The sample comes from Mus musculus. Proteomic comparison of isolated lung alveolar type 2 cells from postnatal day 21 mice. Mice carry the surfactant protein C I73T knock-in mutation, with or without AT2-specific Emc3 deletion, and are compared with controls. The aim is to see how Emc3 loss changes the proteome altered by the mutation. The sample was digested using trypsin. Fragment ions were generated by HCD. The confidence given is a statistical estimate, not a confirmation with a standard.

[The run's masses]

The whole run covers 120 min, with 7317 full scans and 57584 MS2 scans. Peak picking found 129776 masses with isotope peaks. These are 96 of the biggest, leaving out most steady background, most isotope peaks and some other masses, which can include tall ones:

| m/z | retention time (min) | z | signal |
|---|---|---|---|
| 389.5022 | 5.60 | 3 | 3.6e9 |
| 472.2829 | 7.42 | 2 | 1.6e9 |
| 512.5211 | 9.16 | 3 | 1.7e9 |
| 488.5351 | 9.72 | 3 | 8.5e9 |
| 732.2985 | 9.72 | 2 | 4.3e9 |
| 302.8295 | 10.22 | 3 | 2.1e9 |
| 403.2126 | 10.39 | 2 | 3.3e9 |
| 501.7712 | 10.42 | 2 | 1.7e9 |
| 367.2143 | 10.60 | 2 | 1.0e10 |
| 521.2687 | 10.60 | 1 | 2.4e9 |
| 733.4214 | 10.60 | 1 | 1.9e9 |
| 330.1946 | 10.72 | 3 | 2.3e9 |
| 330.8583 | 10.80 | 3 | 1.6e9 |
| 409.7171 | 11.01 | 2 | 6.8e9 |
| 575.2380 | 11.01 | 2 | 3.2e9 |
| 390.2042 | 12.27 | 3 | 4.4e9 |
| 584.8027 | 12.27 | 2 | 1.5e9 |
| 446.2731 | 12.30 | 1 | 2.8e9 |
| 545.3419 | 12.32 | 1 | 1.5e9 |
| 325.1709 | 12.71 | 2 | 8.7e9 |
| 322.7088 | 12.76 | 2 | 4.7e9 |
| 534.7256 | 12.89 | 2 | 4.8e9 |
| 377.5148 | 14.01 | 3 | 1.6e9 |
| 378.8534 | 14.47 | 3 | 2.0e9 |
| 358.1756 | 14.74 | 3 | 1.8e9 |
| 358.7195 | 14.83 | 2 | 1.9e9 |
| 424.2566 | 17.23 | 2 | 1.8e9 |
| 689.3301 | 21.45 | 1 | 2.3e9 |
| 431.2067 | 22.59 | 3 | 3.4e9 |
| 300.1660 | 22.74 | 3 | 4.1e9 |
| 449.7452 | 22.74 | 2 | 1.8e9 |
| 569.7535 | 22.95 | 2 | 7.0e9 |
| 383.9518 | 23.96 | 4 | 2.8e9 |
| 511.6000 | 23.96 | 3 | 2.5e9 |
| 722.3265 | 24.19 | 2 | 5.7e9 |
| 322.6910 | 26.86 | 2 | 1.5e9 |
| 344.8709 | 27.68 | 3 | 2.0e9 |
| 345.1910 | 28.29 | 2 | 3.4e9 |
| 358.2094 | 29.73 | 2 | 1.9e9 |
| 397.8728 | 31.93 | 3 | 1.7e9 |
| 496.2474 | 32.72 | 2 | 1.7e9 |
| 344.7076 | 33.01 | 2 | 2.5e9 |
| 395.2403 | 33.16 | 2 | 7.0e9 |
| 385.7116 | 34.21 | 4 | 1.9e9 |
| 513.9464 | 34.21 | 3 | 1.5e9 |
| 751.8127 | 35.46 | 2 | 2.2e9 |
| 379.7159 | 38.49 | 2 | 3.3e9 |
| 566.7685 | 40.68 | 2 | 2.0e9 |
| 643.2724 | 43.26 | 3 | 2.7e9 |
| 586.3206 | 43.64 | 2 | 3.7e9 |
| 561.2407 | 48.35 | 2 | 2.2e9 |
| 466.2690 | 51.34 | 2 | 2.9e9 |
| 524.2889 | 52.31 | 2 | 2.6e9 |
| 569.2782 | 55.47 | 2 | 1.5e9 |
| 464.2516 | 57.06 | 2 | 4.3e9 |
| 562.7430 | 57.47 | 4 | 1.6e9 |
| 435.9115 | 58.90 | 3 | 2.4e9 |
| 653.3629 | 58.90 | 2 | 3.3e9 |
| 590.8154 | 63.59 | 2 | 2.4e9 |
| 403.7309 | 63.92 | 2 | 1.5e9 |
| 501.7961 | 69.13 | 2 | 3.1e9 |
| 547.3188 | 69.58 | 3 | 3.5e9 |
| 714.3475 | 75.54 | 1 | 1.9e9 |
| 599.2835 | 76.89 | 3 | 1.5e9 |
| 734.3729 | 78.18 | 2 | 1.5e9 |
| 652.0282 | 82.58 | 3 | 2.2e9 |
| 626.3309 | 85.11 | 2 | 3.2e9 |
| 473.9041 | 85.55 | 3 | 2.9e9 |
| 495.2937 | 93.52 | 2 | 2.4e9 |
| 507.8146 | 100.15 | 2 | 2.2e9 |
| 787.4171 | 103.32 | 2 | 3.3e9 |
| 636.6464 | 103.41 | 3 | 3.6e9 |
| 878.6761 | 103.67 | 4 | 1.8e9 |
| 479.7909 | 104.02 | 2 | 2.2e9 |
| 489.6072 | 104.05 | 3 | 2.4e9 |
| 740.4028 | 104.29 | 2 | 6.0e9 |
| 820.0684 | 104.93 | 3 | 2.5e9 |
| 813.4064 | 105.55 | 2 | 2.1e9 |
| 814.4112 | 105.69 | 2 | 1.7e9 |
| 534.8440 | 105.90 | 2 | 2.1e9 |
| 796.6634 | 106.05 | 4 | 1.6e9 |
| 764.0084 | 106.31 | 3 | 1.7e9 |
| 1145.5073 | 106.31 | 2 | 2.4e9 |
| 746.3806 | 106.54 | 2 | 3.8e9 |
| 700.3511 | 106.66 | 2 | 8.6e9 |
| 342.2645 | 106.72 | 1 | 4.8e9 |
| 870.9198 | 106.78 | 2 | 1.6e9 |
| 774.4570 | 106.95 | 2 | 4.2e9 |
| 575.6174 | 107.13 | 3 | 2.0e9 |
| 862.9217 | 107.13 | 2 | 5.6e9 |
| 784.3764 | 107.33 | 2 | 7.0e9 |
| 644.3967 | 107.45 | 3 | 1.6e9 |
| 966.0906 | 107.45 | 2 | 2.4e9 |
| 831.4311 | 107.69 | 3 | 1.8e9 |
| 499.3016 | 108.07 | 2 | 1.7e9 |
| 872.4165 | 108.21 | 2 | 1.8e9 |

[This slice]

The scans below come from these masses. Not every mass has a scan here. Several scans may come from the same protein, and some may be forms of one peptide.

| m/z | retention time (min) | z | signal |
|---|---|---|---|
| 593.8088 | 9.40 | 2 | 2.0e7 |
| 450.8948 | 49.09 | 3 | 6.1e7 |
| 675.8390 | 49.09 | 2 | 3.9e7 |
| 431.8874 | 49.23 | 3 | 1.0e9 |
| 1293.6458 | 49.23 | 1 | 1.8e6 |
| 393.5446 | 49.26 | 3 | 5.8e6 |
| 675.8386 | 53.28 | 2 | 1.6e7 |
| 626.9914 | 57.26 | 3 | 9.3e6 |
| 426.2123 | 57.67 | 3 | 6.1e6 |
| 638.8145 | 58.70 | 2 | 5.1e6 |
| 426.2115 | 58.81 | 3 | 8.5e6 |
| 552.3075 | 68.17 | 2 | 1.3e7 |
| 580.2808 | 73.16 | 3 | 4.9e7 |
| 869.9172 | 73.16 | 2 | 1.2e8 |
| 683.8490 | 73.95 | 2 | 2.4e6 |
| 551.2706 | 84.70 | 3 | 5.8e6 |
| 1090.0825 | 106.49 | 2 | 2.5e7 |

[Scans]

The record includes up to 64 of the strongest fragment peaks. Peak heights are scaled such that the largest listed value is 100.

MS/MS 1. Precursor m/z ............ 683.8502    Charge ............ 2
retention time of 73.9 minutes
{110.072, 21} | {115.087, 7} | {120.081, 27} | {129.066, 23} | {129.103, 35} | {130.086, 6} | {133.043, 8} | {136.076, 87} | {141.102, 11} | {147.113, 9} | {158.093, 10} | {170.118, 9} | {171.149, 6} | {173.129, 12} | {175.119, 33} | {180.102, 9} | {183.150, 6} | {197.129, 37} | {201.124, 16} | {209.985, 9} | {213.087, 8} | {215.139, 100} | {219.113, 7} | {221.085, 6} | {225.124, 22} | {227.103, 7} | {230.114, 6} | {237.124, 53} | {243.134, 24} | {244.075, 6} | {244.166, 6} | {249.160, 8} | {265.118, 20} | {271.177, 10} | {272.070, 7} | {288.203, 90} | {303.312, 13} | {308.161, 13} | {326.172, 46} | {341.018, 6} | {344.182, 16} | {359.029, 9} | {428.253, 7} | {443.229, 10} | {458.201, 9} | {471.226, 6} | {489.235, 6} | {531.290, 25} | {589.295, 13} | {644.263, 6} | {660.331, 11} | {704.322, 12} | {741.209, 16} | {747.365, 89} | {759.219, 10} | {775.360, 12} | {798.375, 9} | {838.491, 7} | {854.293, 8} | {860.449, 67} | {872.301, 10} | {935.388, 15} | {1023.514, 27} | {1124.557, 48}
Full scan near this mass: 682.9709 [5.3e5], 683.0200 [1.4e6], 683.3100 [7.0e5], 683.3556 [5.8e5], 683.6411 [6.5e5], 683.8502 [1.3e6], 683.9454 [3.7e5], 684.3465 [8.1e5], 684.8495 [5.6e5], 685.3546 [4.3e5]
Best hit: EITYLSEQDLR
Chance of being right: 99%
Alternatives: none
Source protein: Chitinase-like protein 4 (Chil4, Q91Z98)
Peak labels:
{110.072, 21} = n/a | {115.087, 7} = n/a | {120.081, 27} = n/a | {129.066, 23} = n/a | {129.103, 35} = n/a | {130.086, 6} = n/a | {133.043, 8} = n/a | {136.076, 87} = Y immonium | {141.102, 11} = n/a | {147.113, 9} = n/a | {158.093, 10} = y1-17 | {170.118, 9} = n/a | {171.149, 6} = n/a | {173.129, 12} = internal LS-28 | {175.119, 33} = y1 | {180.102, 9} = n/a | {183.150, 6} = n/a | {197.129, 37} = n/a | {201.124, 16} = internal LS | {209.985, 9} = n/a | {213.087, 8} = n/a | {215.139, 100} = a2 | {219.113, 7} = n/a | {221.085, 6} = n/a | {225.124, 22} = b2-18 | {227.103, 7} = n/a | {230.114, 6} = n/a | {237.124, 53} = internal TY-28 | {243.134, 24} = b2 | {244.075, 6} = n/a | {244.166, 6} = n/a | {249.160, 8} = n/a | {265.118, 20} = internal TY | {271.177, 10} = y2-17 | {272.070, 7} = n/a | {288.203, 90} = y2 | {303.312, 13} = n/a | {308.161, 13} = n/a | {326.172, 46} = b3-18 | {341.018, 6} = n/a | {344.182, 16} = b3 | {359.029, 9} = n/a | {428.253, 7} = n/a | {443.229, 10} = n/a | {458.201, 9} = n/a | {471.226, 6} = n/a | {489.235, 6} = b4-18 | {531.290, 25} = y4 | {589.295, 13} = n/a | {644.263, 6} = n/a | {660.331, 11} = y5 | {704.322, 12} = n/a | {741.209, 16} = n/a | {747.365, 89} = y6 | {759.219, 10} = n/a | {775.360, 12} = n/a | {798.375, 9} = n/a | {838.491, 7} = n/a | {854.293, 8} = n/a | {860.449, 67} = y7 | {872.301, 10} = n/a | {935.388, 15} = n/a | {1023.514, 27} = y8 | {1124.557, 48} = y9

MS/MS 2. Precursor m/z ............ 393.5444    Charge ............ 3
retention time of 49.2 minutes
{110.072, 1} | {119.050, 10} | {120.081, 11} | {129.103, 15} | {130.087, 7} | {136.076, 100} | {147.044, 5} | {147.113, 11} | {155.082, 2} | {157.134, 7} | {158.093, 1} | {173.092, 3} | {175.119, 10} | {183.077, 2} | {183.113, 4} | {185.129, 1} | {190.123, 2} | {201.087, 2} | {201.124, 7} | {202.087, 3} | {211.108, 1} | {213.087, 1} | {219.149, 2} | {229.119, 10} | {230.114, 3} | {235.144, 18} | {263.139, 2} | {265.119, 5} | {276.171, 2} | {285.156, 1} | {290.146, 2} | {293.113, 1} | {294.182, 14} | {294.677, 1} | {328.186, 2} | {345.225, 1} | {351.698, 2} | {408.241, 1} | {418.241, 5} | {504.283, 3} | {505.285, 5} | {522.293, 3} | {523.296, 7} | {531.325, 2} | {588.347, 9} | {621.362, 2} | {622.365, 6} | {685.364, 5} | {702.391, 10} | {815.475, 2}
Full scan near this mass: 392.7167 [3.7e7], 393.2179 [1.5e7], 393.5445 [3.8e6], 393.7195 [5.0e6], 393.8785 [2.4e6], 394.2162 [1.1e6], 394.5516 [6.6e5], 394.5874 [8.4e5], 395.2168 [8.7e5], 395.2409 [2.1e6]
Best hit: YEALNGLKDR
Chance of being right: 99%
Alternatives: none
Source protein: Chitinase-like protein 4 (Chil4, Q91Z98)
Peak labels:
{110.072, 1} = n/a | {119.050, 10} = n/a | {120.081, 11} = n/a | {129.103, 15} = n/a | {130.087, 7} = n/a | {136.076, 100} = Y immonium | {147.044, 5} = n/a | {147.113, 11} = n/a | {155.082, 2} = n/a | {157.134, 7} = internal AL-28 | {158.093, 1} = y1-17 | {173.092, 3} = internal EA-28 | {175.119, 10} = y1 | {183.077, 2} = internal EA-18 | {183.113, 4} = n/a | {185.129, 1} = internal AL | {190.123, 2} = n/a | {201.087, 2} = internal EA | {201.124, 7} = n/a | {202.087, 3} = n/a | {211.108, 1} = n/a | {213.087, 1} = n/a | {219.149, 2} = n/a | {229.119, 10} = n/a | {230.114, 3} = n/a | {235.144, 18} = n/a | {263.139, 2} = n/a | {265.119, 5} = a2 | {276.171, 2} = n/a | {285.156, 1} = internal LNG | {290.146, 2} = y2 | {293.113, 1} = b2 | {294.182, 14} = n/a | {294.677, 1} = y5(2+) | {328.186, 2} = n/a | {345.225, 1} = n/a | {351.698, 2} = y6(2+) | {408.241, 1} = y7(2+) | {418.241, 5} = y3 | {504.283, 3} = n/a | {505.285, 5} = n/a | {522.293, 3} = n/a | {523.296, 7} = n/a | {531.325, 2} = y4 | {588.347, 9} = y5 | {621.362, 2} = n/a | {622.365, 6} = n/a | {685.364, 5} = y6-17 | {702.391, 10} = y6 | {815.475, 2} = y7

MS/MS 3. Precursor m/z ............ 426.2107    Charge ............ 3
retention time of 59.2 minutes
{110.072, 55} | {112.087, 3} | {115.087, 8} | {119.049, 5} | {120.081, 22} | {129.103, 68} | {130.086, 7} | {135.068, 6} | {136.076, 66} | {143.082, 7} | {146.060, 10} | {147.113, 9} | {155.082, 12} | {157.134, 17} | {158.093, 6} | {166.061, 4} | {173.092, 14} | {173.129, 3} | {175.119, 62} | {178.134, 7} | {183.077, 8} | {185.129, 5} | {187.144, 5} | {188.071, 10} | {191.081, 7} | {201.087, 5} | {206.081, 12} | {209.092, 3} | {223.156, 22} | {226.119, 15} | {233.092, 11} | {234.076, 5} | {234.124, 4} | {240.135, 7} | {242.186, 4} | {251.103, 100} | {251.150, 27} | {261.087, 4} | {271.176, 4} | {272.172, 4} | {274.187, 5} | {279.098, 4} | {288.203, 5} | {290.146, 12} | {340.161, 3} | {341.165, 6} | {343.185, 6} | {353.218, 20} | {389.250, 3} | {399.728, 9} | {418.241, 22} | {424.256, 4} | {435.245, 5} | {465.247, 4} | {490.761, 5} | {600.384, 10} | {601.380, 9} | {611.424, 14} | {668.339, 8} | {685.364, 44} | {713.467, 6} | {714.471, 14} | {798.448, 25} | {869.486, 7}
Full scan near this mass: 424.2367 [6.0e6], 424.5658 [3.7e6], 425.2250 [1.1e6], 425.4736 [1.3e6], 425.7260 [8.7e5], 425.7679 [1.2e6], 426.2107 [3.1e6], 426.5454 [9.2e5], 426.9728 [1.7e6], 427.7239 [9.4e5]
Compared with scan 2, this peptide measures about 98.00 Da heavier. Recurring here: scan 2's y1, y2 and y3.
Best hit: DYEALN(-nh3)GLKDR
Chance of being right: 70%
Alternatives: none
Source protein: Chitinase-like protein 4 (Chil4, Q91Z98), if the peptide is right
Peak labels:
{110.072, 55} = n/a | {112.087, 3} = R-17 immonium | {115.087, 8} = n/a | {119.049, 5} = n/a | {120.081, 22} = n/a | {129.103, 68} = n/a | {130.086, 7} = n/a | {135.068, 6} = n/a | {136.076, 66} = Y immonium | {143.082, 7} = n/a | {146.060, 10} = n/a | {147.113, 9} = n/a | {155.082, 12} = n/a | {157.134, 17} = internal AL-28 | {158.093, 6} = y1-17 | {166.061, 4} = n/a | {173.092, 14} = internal EA-28 | {173.129, 3} = n/a | {175.119, 62} = y1 | {178.134, 7} = n/a | {183.077, 8} = internal EA-18 | {185.129, 5} = internal AL | {187.144, 5} = n/a | {188.071, 10} = n/a | {191.081, 7} = n/a | {201.087, 5} = internal EA | {206.081, 12} = n/a | {209.092, 3} = n/a | {223.156, 22} = n/a | {226.119, 15} = n/a | {233.092, 11} = n/a | {234.076, 5} = n/a | {234.124, 4} = n/a | {240.135, 7} = n/a | {242.186, 4} = internal LK | {251.103, 100} = a2 | {251.150, 27} = n/a | {261.087, 4} = b2-18 | {271.176, 4} = n/a | {272.172, 4} = n/a | {274.187, 5} = n/a | {279.098, 4} = b2 | {288.203, 5} = n/a | {290.146, 12} = y2 | {340.161, 3} = n/a | {341.165, 6} = n/a | {343.185, 6} = y6(2+) | {353.218, 20} = n/a | {389.250, 3} = n/a | {399.728, 9} = y7(2+) | {418.241, 22} = y3 | {424.256, 4} = n/a | {435.245, 5} = y8(2+) | {465.247, 4} = n/a | {490.761, 5} = y9-18(2+) | {600.384, 10} = n/a | {601.380, 9} = n/a | {611.424, 14} = n/a | {668.339, 8} = y6-17 | {685.364, 44} = y6 | {713.467, 6} = n/a | {714.471, 14} = n/a | {798.448, 25} = y7 | {869.486, 7} = y8

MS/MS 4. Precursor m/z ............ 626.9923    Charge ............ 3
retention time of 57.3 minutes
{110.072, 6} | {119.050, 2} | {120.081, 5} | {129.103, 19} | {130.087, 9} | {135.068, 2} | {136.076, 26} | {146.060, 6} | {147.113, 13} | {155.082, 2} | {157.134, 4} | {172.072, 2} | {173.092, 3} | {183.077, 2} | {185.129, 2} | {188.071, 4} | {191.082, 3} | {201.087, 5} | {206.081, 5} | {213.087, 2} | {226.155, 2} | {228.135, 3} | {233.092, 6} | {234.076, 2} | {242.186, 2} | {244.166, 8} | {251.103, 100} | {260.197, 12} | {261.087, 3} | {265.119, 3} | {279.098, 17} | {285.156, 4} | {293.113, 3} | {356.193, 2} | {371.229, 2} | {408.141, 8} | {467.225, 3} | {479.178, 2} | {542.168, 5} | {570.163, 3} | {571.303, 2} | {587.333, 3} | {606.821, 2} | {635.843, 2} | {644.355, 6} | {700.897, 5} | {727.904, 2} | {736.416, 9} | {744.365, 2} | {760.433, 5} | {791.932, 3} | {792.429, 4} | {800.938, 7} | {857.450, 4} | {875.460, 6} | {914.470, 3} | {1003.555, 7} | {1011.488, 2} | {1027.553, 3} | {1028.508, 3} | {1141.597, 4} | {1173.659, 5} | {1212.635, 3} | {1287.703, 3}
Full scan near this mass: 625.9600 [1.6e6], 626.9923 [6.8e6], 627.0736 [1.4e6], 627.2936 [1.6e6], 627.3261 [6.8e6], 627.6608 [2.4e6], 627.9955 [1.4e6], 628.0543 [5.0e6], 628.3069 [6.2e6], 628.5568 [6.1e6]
Best hit: DYEALNGLKDRNTELK
Chance of being right: 99%
Alternatives: none
Source protein: Chitinase-like protein 4 (Chil4, Q91Z98)
Peak labels:
{110.072, 6} = n/a | {119.050, 2} = n/a | {120.081, 5} = n/a | {129.103, 19} = y1-18 | {130.087, 9} = y1-17 | {135.068, 2} = n/a | {136.076, 26} = Y immonium | {146.060, 6} = n/a | {147.113, 13} = y1 | {155.082, 2} = n/a | {157.134, 4} = internal AL-28 | {172.072, 2} = internal NG | {173.092, 3} = internal EA-28 | {183.077, 2} = internal EA-18 | {185.129, 2} = internal AL | {188.071, 4} = n/a | {191.082, 3} = n/a | {201.087, 5} = internal EA | {206.081, 5} = n/a | {213.087, 2} = n/a | {226.155, 2} = n/a | {228.135, 3} = internal LN | {233.092, 6} = n/a | {234.076, 2} = n/a | {242.186, 2} = y2-18 | {244.166, 8} = n/a | {251.103, 100} = a2 | {260.197, 12} = y2 | {261.087, 3} = b2-18 | {265.119, 3} = internal YE-28 | {279.098, 17} = b2 | {285.156, 4} = internal LNG | {293.113, 3} = internal YE | {356.193, 2} = internal ALNG | {371.229, 2} = y3-18 | {408.141, 8} = b3 | {467.225, 3} = n/a | {479.178, 2} = b4 | {542.168, 5} = n/a | {570.163, 3} = n/a | {571.303, 2} = n/a | {587.333, 3} = y10(2+) | {606.821, 2} = n/a | {635.843, 2} = y11-17(2+) | {644.355, 6} = y11(2+) | {700.897, 5} = y12(2+) | {727.904, 2} = y13-17(2+) | {736.416, 9} = y13(2+) | {744.365, 2} = n/a | {760.433, 5} = y6 | {791.932, 3} = y14-18(2+) | {792.429, 4} = y14-17(2+) | {800.938, 7} = y14(2+) | {857.450, 4} = y7-18 | {875.460, 6} = y7 | {914.470, 3} = n/a | {1003.555, 7} = y8 | {1011.488, 2} = n/a | {1027.553, 3} = n/a | {1028.508, 3} = n/a | {1141.597, 4} = n/a | {1173.659, 5} = y10 | {1212.635, 3} = n/a | {1287.703, 3} = y11

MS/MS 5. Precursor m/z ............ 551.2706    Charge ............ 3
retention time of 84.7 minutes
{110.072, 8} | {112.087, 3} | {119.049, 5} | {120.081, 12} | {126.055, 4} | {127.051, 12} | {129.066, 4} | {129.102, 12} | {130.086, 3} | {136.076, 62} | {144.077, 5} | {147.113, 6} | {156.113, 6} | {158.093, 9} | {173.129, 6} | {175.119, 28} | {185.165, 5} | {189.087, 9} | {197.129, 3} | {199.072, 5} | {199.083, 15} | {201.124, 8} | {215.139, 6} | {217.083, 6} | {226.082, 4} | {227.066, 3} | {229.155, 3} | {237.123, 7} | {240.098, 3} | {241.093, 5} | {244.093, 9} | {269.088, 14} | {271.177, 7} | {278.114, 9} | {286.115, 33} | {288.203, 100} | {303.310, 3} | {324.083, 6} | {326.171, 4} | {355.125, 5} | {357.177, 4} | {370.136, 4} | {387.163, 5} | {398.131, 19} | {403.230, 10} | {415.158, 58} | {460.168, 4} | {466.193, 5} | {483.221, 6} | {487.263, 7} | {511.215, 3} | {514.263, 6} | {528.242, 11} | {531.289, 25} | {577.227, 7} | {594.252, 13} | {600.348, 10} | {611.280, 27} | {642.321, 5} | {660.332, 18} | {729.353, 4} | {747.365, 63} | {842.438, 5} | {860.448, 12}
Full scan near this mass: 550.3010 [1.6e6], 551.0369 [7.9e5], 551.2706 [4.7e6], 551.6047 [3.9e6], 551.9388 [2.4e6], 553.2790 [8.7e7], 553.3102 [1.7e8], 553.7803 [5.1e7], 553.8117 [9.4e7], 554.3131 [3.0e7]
Compared with scan 1, this peptide measures about 285.10 Da heavier. Recurring here: scan 1's y1, y2, y4, y5, y6 and y7. Shifted by that mass: scan 1's b2 to 528.24 (b4 here).
Best hit: (cam)-NNEITYLSEQDLR
Chance of being right: 70%
Alternatives: none
Source protein: Chitinase-like protein 4 (Chil4, Q91Z98), if the peptide is right
Peak labels:
{110.072, 8} = n/a | {112.087, 3} = R-17 immonium | {119.049, 5} = n/a | {120.081, 12} = n/a | {126.055, 4} = n/a | {127.051, 12} = n/a | {129.066, 4} = n/a | {129.102, 12} = n/a | {130.086, 3} = n/a | {136.076, 62} = Y immonium | {144.077, 5} = a1 | {147.113, 6} = n/a | {156.113, 6} = n/a | {158.093, 9} = y1-17 | {173.129, 6} = internal LS-28 | {175.119, 28} = y1 | {185.165, 5} = n/a | {189.087, 9} = internal SE-28 | {197.129, 3} = internal IT-18 | {199.072, 5} = internal SE-18 | {199.083, 15} = n/a | {201.124, 8} = internal LS | {215.139, 6} = internal IT | {217.083, 6} = internal SE | {226.082, 4} = internal NE-18 | {227.066, 3} = n/a | {229.155, 3} = n/a | {237.123, 7} = n/a | {240.098, 3} = n/a | {241.093, 5} = n/a | {244.093, 9} = internal NE | {269.088, 14} = b2-17 | {271.177, 7} = y2-17 | {278.114, 9} = n/a | {286.115, 33} = b2 | {288.203, 100} = y2 | {303.310, 3} = n/a | {324.083, 6} = n/a | {326.171, 4} = n/a | {355.125, 5} = n/a | {357.177, 4} = internal NEI | {370.136, 4} = n/a | {387.163, 5} = a3 | {398.131, 19} = b3-17 | {403.230, 10} = y3 | {415.158, 58} = b3 | {460.168, 4} = internal SEQD | {466.193, 5} = n/a | {483.221, 6} = n/a | {487.263, 7} = n/a | {511.215, 3} = b4-17 | {514.263, 6} = y4-17 | {528.242, 11} = b4 | {531.289, 25} = y4 | {577.227, 7} = n/a | {594.252, 13} = n/a | {600.348, 10} = n/a | {611.280, 27} = b5-18 | {642.321, 5} = y5-18 | {660.332, 18} = y5 | {729.353, 4} = y6-18 | {747.365, 63} = y6 | {842.438, 5} = y7-18 | {860.448, 12} = y7

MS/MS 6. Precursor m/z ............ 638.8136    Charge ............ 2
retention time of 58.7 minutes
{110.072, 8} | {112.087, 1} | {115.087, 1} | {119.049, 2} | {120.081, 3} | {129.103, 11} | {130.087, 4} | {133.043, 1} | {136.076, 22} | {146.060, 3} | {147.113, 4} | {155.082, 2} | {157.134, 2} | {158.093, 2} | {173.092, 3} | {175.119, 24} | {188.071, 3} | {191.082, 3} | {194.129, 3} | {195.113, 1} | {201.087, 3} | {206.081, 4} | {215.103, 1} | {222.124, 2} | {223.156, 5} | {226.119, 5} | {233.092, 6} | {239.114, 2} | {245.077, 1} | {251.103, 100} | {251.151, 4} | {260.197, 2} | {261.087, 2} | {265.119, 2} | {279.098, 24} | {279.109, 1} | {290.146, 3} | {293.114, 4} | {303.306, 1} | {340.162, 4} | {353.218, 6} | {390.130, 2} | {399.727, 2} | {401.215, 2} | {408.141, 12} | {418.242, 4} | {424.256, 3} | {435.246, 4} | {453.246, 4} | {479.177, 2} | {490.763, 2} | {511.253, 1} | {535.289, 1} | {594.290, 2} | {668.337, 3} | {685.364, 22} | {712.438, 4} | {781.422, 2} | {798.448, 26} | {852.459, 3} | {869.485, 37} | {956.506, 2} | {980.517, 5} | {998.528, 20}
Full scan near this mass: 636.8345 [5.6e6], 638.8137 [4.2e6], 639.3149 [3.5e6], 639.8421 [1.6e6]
Relative to scan 2, the neutral mass is about 98.00 Da heavier. Shared peaks include that scan's y1, y2 and y3.
Best hit: DYEALN(-nh3)GLKDR
Chance of being right: 70%
Alternatives: none
Source protein: Chitinase-like protein 4 (Chil4, Q91Z98), if the peptide is right
Peak labels:
{110.072, 8} = n/a | {112.087, 1} = R-17 immonium | {115.087, 1} = n/a | {119.049, 2} = n/a | {120.081, 3} = n/a | {129.103, 11} = n/a | {130.087, 4} = n/a | {133.043, 1} = n/a | {136.076, 22} = Y immonium | {146.060, 3} = n/a | {147.113, 4} = n/a | {155.082, 2} = n/a | {157.134, 2} = n/a | {158.093, 2} = y1-17 | {173.092, 3} = internal EA-28 | {175.119, 24} = y1 | {188.071, 3} = n/a | {191.082, 3} = n/a | {194.129, 3} = n/a | {195.113, 1} = n/a | {201.087, 3} = internal EA | {206.081, 4} = n/a | {215.103, 1} = n/a | {222.124, 2} = n/a | {223.156, 5} = n/a | {226.119, 5} = n/a | {233.092, 6} = n/a | {239.114, 2} = n/a | {245.077, 1} = n/a | {251.103, 100} = a2 | {251.151, 4} = n/a | {260.197, 2} = n/a | {261.087, 2} = b2-18 | {265.119, 2} = internal YE-28 | {279.098, 24} = b2 | {279.109, 1} = n/a | {290.146, 3} = y2 | {293.114, 4} = internal YE | {303.306, 1} = n/a | {340.162, 4} = n/a | {353.218, 6} = n/a | {390.130, 2} = b3-18 | {399.727, 2} = y7(2+) | {401.215, 2} = y3-17 | {408.141, 12} = b3 | {418.242, 4} = y3 | {424.256, 3} = n/a | {435.246, 4} = y8(2+) | {453.246, 4} = n/a | {479.177, 2} = b4 | {490.763, 2} = y9-18(2+) | {511.253, 1} = n/a | {535.289, 1} = n/a | {594.290, 2} = n/a | {668.337, 3} = y6-17 | {685.364, 22} = y6 | {712.438, 4} = n/a | {781.422, 2} = y7-17 | {798.448, 26} = y7 | {852.459, 3} = y8-17 | {869.485, 37} = y8 | {956.506, 2} = n/a | {980.517, 5} = y9-18 | {998.528, 20} = y9

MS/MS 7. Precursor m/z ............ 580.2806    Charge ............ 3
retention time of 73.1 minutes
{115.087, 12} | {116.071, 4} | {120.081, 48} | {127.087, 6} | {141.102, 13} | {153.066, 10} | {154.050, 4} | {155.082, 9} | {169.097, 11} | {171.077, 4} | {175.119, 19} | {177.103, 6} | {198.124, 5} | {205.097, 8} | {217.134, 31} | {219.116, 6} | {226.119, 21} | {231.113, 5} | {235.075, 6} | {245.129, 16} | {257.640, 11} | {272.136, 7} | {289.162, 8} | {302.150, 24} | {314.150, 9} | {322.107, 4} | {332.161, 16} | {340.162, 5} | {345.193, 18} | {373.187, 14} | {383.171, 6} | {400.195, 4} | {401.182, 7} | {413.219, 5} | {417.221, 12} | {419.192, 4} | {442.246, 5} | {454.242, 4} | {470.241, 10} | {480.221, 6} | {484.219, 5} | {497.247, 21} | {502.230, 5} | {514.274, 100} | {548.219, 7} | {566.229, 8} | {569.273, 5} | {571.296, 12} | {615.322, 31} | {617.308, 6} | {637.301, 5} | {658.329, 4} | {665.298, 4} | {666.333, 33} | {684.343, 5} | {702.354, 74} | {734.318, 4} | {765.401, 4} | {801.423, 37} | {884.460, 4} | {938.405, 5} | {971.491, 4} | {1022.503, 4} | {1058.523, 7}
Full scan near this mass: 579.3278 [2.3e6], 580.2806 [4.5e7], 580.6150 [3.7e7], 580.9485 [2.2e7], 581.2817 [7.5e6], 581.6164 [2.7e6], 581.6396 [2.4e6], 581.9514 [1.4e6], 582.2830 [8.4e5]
Best hit: FGPAPFSSM(ox)VSTPQNR
Chance of being right: 99%
Alternatives: none
Source protein: Chitinase-like protein 4 (Chil4, Q91Z98)
Peak labels:
{115.087, 12} = n/a | {116.071, 4} = n/a | {120.081, 48} = F immonium | {127.087, 6} = internal GP-28 | {141.102, 13} = internal PA-28 | {153.066, 10} = n/a | {154.050, 4} = n/a | {155.082, 9} = internal GP | {169.097, 11} = internal PA | {171.077, 4} = n/a | {175.119, 19} = y1 | {177.103, 6} = a2 | {198.124, 5} = internal PQ-28 | {205.097, 8} = b2 | {217.134, 31} = internal PF-28 | {219.116, 6} = n/a | {226.119, 21} = internal PQ | {231.113, 5} = n/a | {235.075, 6} = internal SM(ox) | {245.129, 16} = internal PF | {257.640, 11} = y4(2+) | {272.136, 7} = y2-17 | {289.162, 8} = y2 | {302.150, 24} = b3 | {314.150, 9} = internal PFS-18 | {322.107, 4} = internal SSM(ox) | {332.161, 16} = internal PFS | {340.162, 5} = internal PQN | {345.193, 18} = a4 | {373.187, 14} = b4 | {383.171, 6} = n/a | {400.195, 4} = y3-17 | {401.182, 7} = n/a | {413.219, 5} = internal PAPF | {417.221, 12} = y3 | {419.192, 4} = internal PFSS | {442.246, 5} = a5 | {454.242, 4} = n/a | {470.241, 10} = b5 | {480.221, 6} = n/a | {484.219, 5} = n/a | {497.247, 21} = y4-17 | {502.230, 5} = n/a | {514.274, 100} = y4 | {548.219, 7} = n/a | {566.229, 8} = internal PFSSM(ox) | {569.273, 5} = n/a | {571.296, 12} = n/a | {615.322, 31} = y5 | {617.308, 6} = b6 | {637.301, 5} = n/a | {658.329, 4} = n/a | {665.298, 4} = internal PFSSM(ox)V | {666.333, 33} = n/a | {684.343, 5} = y6-18 | {702.354, 74} = y6 | {734.318, 4} = n/a | {765.401, 4} = n/a | {801.423, 37} = y7 | {884.460, 4} = y8-64 | {938.405, 5} = b9 | {971.491, 4} = y9-64 | {1022.503, 4} = n/a | {1058.523, 7} = y10-64

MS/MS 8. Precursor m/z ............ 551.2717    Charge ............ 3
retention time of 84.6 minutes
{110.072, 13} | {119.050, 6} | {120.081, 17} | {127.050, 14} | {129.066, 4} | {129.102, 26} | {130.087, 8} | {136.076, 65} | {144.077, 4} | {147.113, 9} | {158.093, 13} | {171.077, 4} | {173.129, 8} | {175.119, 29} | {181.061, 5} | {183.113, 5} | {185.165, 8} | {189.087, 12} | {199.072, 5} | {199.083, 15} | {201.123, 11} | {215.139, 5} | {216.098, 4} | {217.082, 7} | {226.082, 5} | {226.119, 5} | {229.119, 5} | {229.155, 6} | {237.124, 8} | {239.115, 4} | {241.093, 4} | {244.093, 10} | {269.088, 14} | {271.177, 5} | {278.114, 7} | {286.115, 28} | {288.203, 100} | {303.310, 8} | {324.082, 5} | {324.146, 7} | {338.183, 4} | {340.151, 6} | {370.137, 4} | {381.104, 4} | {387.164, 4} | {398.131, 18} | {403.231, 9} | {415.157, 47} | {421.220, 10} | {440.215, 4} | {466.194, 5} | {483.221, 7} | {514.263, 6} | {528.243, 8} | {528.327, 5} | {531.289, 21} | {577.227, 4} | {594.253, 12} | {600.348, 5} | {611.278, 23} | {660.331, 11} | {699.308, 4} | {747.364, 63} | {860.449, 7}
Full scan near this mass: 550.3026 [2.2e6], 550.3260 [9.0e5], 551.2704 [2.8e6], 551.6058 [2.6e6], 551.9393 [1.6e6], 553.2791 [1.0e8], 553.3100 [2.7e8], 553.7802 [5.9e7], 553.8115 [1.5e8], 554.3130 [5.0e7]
Relative to scan 1, the neutral mass is about 285.11 Da heavier. The peaks in common include that scan's y1, y2, y4, y5, y6 and y7. Moved by the same mass: that scan's b2 to 528.24 (b4 here).
Best hit: (cam)-NNEITYLSEQDLR
Chance of being right: 70%
Alternatives: none
Source protein: Chitinase-like protein 4 (Chil4, Q91Z98), if the peptide is right
Peak labels:
{110.072, 13} = n/a | {119.050, 6} = n/a | {120.081, 17} = n/a | {127.050, 14} = n/a | {129.066, 4} = n/a | {129.102, 26} = n/a | {130.087, 8} = n/a | {136.076, 65} = Y immonium | {144.077, 4} = a1 | {147.113, 9} = n/a | {158.093, 13} = y1-17 | {171.077, 4} = n/a | {173.129, 8} = internal LS-28 | {175.119, 29} = y1 | {181.061, 5} = n/a | {183.113, 5} = internal LS-18 | {185.165, 8} = n/a | {189.087, 12} = internal SE-28 | {199.072, 5} = internal SE-18 | {199.083, 15} = n/a | {201.123, 11} = internal LS | {215.139, 5} = internal IT | {216.098, 4} = internal NE-28 | {217.082, 7} = internal SE | {226.082, 5} = internal NE-18 | {226.119, 5} = n/a | {229.119, 5} = internal DL | {229.155, 6} = n/a | {237.124, 8} = n/a | {239.115, 4} = n/a | {241.093, 4} = n/a | {244.093, 10} = internal NE | {269.088, 14} = b2-17 | {271.177, 5} = y2-17 | {278.114, 7} = n/a | {286.115, 28} = b2 | {288.203, 100} = y2 | {303.310, 8} = n/a | {324.082, 5} = n/a | {324.146, 7} = n/a | {338.183, 4} = n/a | {340.151, 6} = n/a | {370.137, 4} = n/a | {381.104, 4} = n/a | {387.164, 4} = a3 | {398.131, 18} = b3-17 | {403.231, 9} = y3 | {415.157, 47} = b3 | {421.220, 10} = n/a | {440.215, 4} = n/a | {466.194, 5} = n/a | {483.221, 7} = n/a | {514.263, 6} = y4-17 | {528.243, 8} = b4 | {528.327, 5} = n/a | {531.289, 21} = y4 | {577.227, 4} = n/a | {594.253, 12} = n/a | {600.348, 5} = n/a | {611.278, 23} = b5-18 | {660.331, 11} = y5 | {699.308, 4} = n/a | {747.364, 63} = y6 | {860.449, 7} = y7

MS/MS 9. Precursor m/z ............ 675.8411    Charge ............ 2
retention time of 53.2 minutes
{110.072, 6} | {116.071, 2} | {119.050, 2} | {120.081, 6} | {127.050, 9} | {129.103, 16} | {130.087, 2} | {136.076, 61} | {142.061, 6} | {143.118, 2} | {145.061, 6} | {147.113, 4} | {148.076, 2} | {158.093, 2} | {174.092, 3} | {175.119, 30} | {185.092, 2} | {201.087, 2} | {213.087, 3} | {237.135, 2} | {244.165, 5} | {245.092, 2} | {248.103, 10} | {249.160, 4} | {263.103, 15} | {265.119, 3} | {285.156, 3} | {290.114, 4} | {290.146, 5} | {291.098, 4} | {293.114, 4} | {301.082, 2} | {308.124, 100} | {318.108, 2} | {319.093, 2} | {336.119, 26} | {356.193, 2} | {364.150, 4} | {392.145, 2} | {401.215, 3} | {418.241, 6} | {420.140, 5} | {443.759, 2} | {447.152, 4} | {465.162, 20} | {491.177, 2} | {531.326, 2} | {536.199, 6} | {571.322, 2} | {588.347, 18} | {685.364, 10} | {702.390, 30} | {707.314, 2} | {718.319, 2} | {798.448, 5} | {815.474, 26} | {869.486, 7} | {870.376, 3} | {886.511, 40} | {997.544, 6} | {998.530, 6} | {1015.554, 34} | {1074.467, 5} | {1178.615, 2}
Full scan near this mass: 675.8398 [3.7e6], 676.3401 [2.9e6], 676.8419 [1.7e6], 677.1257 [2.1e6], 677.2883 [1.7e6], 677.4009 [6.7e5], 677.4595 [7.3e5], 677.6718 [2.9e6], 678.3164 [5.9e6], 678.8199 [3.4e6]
Against scan 2, this peptide measures about 172.06 Da heavier. Recurring here: scan 2's y1, y2, y3, y4, y5, y6 and y7. Moved by the same mass: scan 2's b2 to 465.16 (b3 here).
Best hit: (cam)-DYEALNGLKDR
Chance of being right: 75%
Alternatives: D(cam)YEALNGLKDR (10%)
These differ only in where the modification sits.
Source protein: Chitinase-like protein 4 (Chil4, Q91Z98)
Peak labels (top candidate):
{110.072, 6} = n/a | {116.071, 2} = n/a | {119.050, 2} = n/a | {120.081, 6} = n/a | {127.050, 9} = n/a | {129.103, 16} = n/a | {130.087, 2} = n/a | {136.076, 61} = Y immonium | {142.061, 6} = n/a | {143.118, 2} = n/a | {145.061, 6} = a1 | {147.113, 4} = n/a | {148.076, 2} = n/a | {158.093, 2} = y1-17 | {174.092, 3} = n/a | {175.119, 30} = y1 | {185.092, 2} = n/a | {201.087, 2} = internal EA | {213.087, 3} = n/a | {237.135, 2} = n/a | {244.165, 5} = n/a | {245.092, 2} = n/a | {248.103, 10} = n/a | {249.160, 4} = n/a | {263.103, 15} = n/a | {265.119, 3} = internal YE-28 | {285.156, 3} = internal LNG | {290.114, 4} = n/a | {290.146, 5} = y2 | {291.098, 4} = n/a | {293.114, 4} = internal YE | {301.082, 2} = n/a | {308.124, 100} = a2 | {318.108, 2} = b2-18 | {319.093, 2} = n/a | {336.119, 26} = b2 | {356.193, 2} = internal ALNG | {364.150, 4} = internal YEA | {392.145, 2} = n/a | {401.215, 3} = y3-17 | {418.241, 6} = y3 | {420.140, 5} = n/a | {443.759, 2} = y8(2+) | {447.152, 4} = b3-18 | {465.162, 20} = b3 | {491.177, 2} = n/a | {531.326, 2} = y4 | {536.199, 6} = b4 | {571.322, 2} = y5-17 | {588.347, 18} = y5 | {685.364, 10} = y6-17 | {702.390, 30} = y6 | {707.314, 2} = n/a | {718.319, 2} = n/a | {798.448, 5} = y7-17 | {815.474, 26} = y7 | {869.486, 7} = y8-17 | {870.376, 3} = n/a | {886.511, 40} = y8 | {997.544, 6} = y9-18 | {998.530, 6} = y9-17 | {1015.554, 34} = y9 | {1074.467, 5} = n/a | {1178.615, 2} = y10

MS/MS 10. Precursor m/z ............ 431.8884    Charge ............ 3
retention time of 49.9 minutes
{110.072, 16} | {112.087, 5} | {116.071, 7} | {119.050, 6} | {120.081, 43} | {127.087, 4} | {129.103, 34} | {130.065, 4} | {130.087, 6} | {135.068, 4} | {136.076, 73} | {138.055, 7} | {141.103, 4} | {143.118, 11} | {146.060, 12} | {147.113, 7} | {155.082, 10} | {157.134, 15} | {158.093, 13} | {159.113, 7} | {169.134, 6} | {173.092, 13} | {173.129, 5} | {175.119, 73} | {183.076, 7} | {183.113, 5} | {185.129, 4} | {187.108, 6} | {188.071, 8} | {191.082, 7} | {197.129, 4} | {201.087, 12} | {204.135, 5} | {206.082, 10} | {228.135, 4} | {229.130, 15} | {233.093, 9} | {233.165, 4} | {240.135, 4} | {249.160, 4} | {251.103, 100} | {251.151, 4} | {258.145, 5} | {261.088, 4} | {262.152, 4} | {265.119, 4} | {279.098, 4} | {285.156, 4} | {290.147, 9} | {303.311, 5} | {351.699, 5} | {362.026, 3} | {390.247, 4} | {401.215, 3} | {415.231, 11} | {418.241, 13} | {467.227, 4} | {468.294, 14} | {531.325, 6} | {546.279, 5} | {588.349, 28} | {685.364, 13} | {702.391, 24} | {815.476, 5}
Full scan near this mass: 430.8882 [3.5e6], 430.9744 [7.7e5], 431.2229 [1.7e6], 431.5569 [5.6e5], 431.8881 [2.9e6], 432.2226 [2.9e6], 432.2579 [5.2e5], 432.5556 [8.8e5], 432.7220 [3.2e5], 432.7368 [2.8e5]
Relative to scan 2, the neutral mass is about 115.03 Da heavier. The two peak together, so the shorter may have broken off the longer in the ion source. The peaks in common include that scan's y1, y2, y3, y4, y5, y6, y6(2+) and y7.
Best hit: DYEALNGLKDR
Chance of being right: 99%
Alternatives: none
Source protein: Chitinase-like protein 4 (Chil4, Q91Z98)
Peak labels:
{110.072, 16} = n/a | {112.087, 5} = R-17 immonium | {116.071, 7} = n/a | {119.050, 6} = n/a | {120.081, 43} = n/a | {127.087, 4} = n/a | {129.103, 34} = n/a | {130.065, 4} = n/a | {130.087, 6} = n/a | {135.068, 4} = n/a | {136.076, 73} = Y immonium | {138.055, 7} = n/a | {141.103, 4} = n/a | {143.118, 11} = n/a | {146.060, 12} = n/a | {147.113, 7} = n/a | {155.082, 10} = n/a | {157.134, 15} = internal AL-28 | {158.093, 13} = y1-17 | {159.113, 7} = n/a | {169.134, 6} = n/a | {173.092, 13} = internal EA-28 | {173.129, 5} = n/a | {175.119, 73} = y1 | {183.076, 7} = internal EA-18 | {183.113, 5} = n/a | {185.129, 4} = internal AL | {187.108, 6} = n/a | {188.071, 8} = n/a | {191.082, 7} = n/a | {197.129, 4} = n/a | {201.087, 12} = internal EA | {204.135, 5} = n/a | {206.082, 10} = n/a | {228.135, 4} = internal LN | {229.130, 15} = n/a | {233.093, 9} = n/a | {233.165, 4} = n/a | {240.135, 4} = n/a | {249.160, 4} = n/a | {251.103, 100} = a2 | {251.151, 4} = n/a | {258.145, 5} = n/a | {261.088, 4} = b2-18 | {262.152, 4} = n/a | {265.119, 4} = n/a | {279.098, 4} = b2 | {285.156, 4} = internal LNG | {290.147, 9} = y2 | {303.311, 5} = n/a | {351.699, 5} = y6(2+) | {362.026, 3} = n/a | {390.247, 4} = n/a | {401.215, 3} = y3-17 | {415.231, 11} = n/a | {418.241, 13} = y3 | {467.227, 4} = n/a | {468.294, 14} = n/a | {531.325, 6} = y4 | {546.279, 5} = n/a | {588.349, 28} = y5 | {685.364, 13} = y6-17 | {702.391, 24} = y6 | {815.476, 5} = y7

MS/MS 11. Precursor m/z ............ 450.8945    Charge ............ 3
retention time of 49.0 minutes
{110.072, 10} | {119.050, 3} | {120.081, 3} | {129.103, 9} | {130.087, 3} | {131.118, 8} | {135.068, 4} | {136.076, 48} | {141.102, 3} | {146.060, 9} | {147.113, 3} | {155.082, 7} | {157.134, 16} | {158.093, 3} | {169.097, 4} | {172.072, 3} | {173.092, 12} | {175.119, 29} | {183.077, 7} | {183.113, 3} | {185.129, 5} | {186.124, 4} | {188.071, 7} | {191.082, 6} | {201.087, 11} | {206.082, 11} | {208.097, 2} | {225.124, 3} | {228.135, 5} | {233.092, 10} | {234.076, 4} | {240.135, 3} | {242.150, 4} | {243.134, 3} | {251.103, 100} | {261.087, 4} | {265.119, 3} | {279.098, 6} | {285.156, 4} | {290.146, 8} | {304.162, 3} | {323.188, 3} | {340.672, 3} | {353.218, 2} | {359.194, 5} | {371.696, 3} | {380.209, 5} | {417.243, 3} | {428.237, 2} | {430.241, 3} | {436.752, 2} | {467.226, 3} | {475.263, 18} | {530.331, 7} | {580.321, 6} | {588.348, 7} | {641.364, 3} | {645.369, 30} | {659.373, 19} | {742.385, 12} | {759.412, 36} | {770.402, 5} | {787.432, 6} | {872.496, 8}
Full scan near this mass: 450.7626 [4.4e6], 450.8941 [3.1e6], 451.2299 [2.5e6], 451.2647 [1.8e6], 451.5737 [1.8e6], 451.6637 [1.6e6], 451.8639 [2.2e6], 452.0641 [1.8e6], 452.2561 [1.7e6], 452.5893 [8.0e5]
Against scan 10, the neutral mass is about 57.02 Da heavier. Recurring here: that scan's b2, y1 and y2. Moved by the same mass, divided by the ion's charge: that scan's y3 to 475.26, y4 to 588.35, y5 to 645.37, y6 to 759.41, y6(2+) to 380.21.
Best hit: DYEALNGLK(cam)DR
Chance of being right: 90%
Alternatives: none
Source protein: Chitinase-like protein 4 (Chil4, Q91Z98)
Peak labels:
{110.072, 10} = n/a | {119.050, 3} = n/a | {120.081, 3} = n/a | {129.103, 9} = n/a | {130.087, 3} = n/a | {131.118, 8} = n/a | {135.068, 4} = n/a | {136.076, 48} = Y immonium | {141.102, 3} = n/a | {146.060, 9} = n/a | {147.113, 3} = n/a | {155.082, 7} = n/a | {157.134, 16} = internal AL-28 | {158.093, 3} = y1-17 | {169.097, 4} = n/a | {172.072, 3} = internal NG | {173.092, 12} = internal EA-28 | {175.119, 29} = y1 | {183.077, 7} = internal EA-18 | {183.113, 3} = n/a | {185.129, 5} = internal AL | {186.124, 4} = n/a | {188.071, 7} = n/a | {191.082, 6} = n/a | {201.087, 11} = internal EA | {206.082, 11} = n/a | {208.097, 2} = n/a | {225.124, 3} = n/a | {228.135, 5} = internal LN | {233.092, 10} = n/a | {234.076, 4} = n/a | {240.135, 3} = n/a | {242.150, 4} = n/a | {243.134, 3} = n/a | {251.103, 100} = a2 | {261.087, 4} = b2-18 | {265.119, 3} = n/a | {279.098, 6} = b2 | {285.156, 4} = internal LNG | {290.146, 8} = y2 | {304.162, 3} = n/a | {323.188, 3} = y5(2+) | {340.672, 3} = n/a | {353.218, 2} = n/a | {359.194, 5} = n/a | {371.696, 3} = y6-17(2+) | {380.209, 5} = y6(2+) | {417.243, 3} = n/a | {428.237, 2} = y7-17(2+) | {430.241, 3} = n/a | {436.752, 2} = y7(2+) | {467.226, 3} = n/a | {475.263, 18} = y3 | {530.331, 7} = n/a | {580.321, 6} = n/a | {588.348, 7} = y4 | {641.364, 3} = n/a | {645.369, 30} = y5 | {659.373, 19} = n/a | {742.385, 12} = y6-17 | {759.412, 36} = y6 | {770.402, 5} = n/a | {787.432, 6} = n/a | {872.496, 8} = y7

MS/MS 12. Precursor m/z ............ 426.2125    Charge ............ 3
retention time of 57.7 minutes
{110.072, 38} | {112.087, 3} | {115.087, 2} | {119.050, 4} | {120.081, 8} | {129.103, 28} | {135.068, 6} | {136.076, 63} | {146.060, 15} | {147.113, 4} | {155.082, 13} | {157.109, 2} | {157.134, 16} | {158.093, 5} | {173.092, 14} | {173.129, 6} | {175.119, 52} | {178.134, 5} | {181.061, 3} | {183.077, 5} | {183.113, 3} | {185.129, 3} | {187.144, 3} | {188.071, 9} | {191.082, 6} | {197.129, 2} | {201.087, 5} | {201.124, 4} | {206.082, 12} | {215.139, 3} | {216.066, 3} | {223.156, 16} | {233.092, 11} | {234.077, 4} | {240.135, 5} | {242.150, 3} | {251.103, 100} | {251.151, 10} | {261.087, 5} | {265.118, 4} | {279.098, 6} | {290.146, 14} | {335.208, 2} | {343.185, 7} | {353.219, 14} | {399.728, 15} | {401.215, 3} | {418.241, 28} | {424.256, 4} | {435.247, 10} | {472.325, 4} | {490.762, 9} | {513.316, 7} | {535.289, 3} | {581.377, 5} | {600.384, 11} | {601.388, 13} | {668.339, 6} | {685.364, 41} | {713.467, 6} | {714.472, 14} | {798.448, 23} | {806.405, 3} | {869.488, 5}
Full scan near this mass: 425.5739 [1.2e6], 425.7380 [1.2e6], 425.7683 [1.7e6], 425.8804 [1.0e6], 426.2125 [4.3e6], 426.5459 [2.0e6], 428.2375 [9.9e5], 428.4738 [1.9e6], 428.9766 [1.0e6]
Compared with scan 10, this peptide measures about 17.03 Da lighter. Recurring here: scan 10's b2, y1, y2 and y3. Moved by the same mass, divided by the ion's charge: scan 10's y6 to 685.36, y6(2+) to 343.19, y7 to 798.45.
Best hit: DYEALN(-nh3)GLKDR
Chance of being right: 70%
Alternatives: none
Source protein: Chitinase-like protein 4 (Chil4, Q91Z98), if the peptide is right
Peak labels:
{110.072, 38} = n/a | {112.087, 3} = R-17 immonium | {115.087, 2} = n/a | {119.050, 4} = n/a | {120.081, 8} = n/a | {129.103, 28} = n/a | {135.068, 6} = n/a | {136.076, 63} = Y immonium | {146.060, 15} = n/a | {147.113, 4} = n/a | {155.082, 13} = n/a | {157.109, 2} = y1-18 | {157.134, 16} = internal AL-28 | {158.093, 5} = y1-17 | {173.092, 14} = internal EA-28 | {173.129, 6} = n/a | {175.119, 52} = y1 | {178.134, 5} = n/a | {181.061, 3} = n/a | {183.077, 5} = internal EA-18 | {183.113, 3} = n/a | {185.129, 3} = internal AL | {187.144, 3} = n/a | {188.071, 9} = n/a | {191.082, 6} = n/a | {197.129, 2} = n/a | {201.087, 5} = internal EA | {201.124, 4} = n/a | {206.082, 12} = n/a | {215.139, 3} = n/a | {216.066, 3} = n/a | {223.156, 16} = n/a | {233.092, 11} = n/a | {234.077, 4} = n/a | {240.135, 5} = n/a | {242.150, 3} = n/a | {251.103, 100} = a2 | {251.151, 10} = n/a | {261.087, 5} = b2-18 | {265.118, 4} = n/a | {279.098, 6} = b2 | {290.146, 14} = y2 | {335.208, 2} = n/a | {343.185, 7} = y6(2+) | {353.219, 14} = n/a | {399.728, 15} = y7(2+) | {401.215, 3} = y3-17 | {418.241, 28} = y3 | {424.256, 4} = n/a | {435.247, 10} = y8(2+) | {472.325, 4} = n/a | {490.762, 9} = y9-18(2+) | {513.316, 7} = y4-18 | {535.289, 3} = n/a | {581.377, 5} = n/a | {600.384, 11} = n/a | {601.388, 13} = n/a | {668.339, 6} = y6-17 | {685.364, 41} = y6 | {713.467, 6} = n/a | {714.472, 14} = n/a | {798.448, 23} = y7 | {806.405, 3} = n/a | {869.488, 5} = y8

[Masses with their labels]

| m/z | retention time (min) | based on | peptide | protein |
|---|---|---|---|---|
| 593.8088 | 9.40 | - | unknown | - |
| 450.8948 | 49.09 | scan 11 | DYEALNGLK(cam)DR | Chil4 |
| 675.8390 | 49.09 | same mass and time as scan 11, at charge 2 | DYEALNGLK(cam)DR | Chil4 |
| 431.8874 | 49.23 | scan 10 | DYEALNGLKDR | Chil4 |
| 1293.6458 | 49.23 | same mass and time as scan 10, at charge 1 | DYEALNGLKDR | Chil4 |
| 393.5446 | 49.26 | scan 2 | YEALNGLKDR | Chil4 |
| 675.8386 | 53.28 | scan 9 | (cam)-DYEALNGLKDR (site uncertain) | Chil4 |
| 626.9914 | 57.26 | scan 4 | DYEALNGLKDRNTELK | Chil4 |
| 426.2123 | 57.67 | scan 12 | DYEALN(-nh3)GLKDR (uncertain) | Chil4, if the peptide is right |
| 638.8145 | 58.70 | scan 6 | DYEALN(-nh3)GLKDR (uncertain) | Chil4, if the peptide is right |
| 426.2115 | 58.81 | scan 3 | DYEALN(-nh3)GLKDR (uncertain) | Chil4, if the peptide is right |
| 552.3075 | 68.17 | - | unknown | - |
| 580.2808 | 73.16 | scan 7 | FGPAPFSSM(ox)VSTPQNR | Chil4 |
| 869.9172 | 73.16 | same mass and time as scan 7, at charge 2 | FGPAPFSSM(ox)VSTPQNR | Chil4 |
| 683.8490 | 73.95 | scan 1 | EITYLSEQDLR | Chil4 |
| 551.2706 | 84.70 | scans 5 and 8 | (cam)-NNEITYLSEQDLR (uncertain) | Chil4, if the peptide is right |
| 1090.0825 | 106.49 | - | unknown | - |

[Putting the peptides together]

- Scans 1, 2, 4, 7, 9, 10 and 11: 5 peptides of Chitinase-like protein 4 (Chil4, Q91Z98). These scans cover residues 65-91 and 101-116 of its 402 residues. Scans 3, 5, 6, 8 and 12 may belong here too.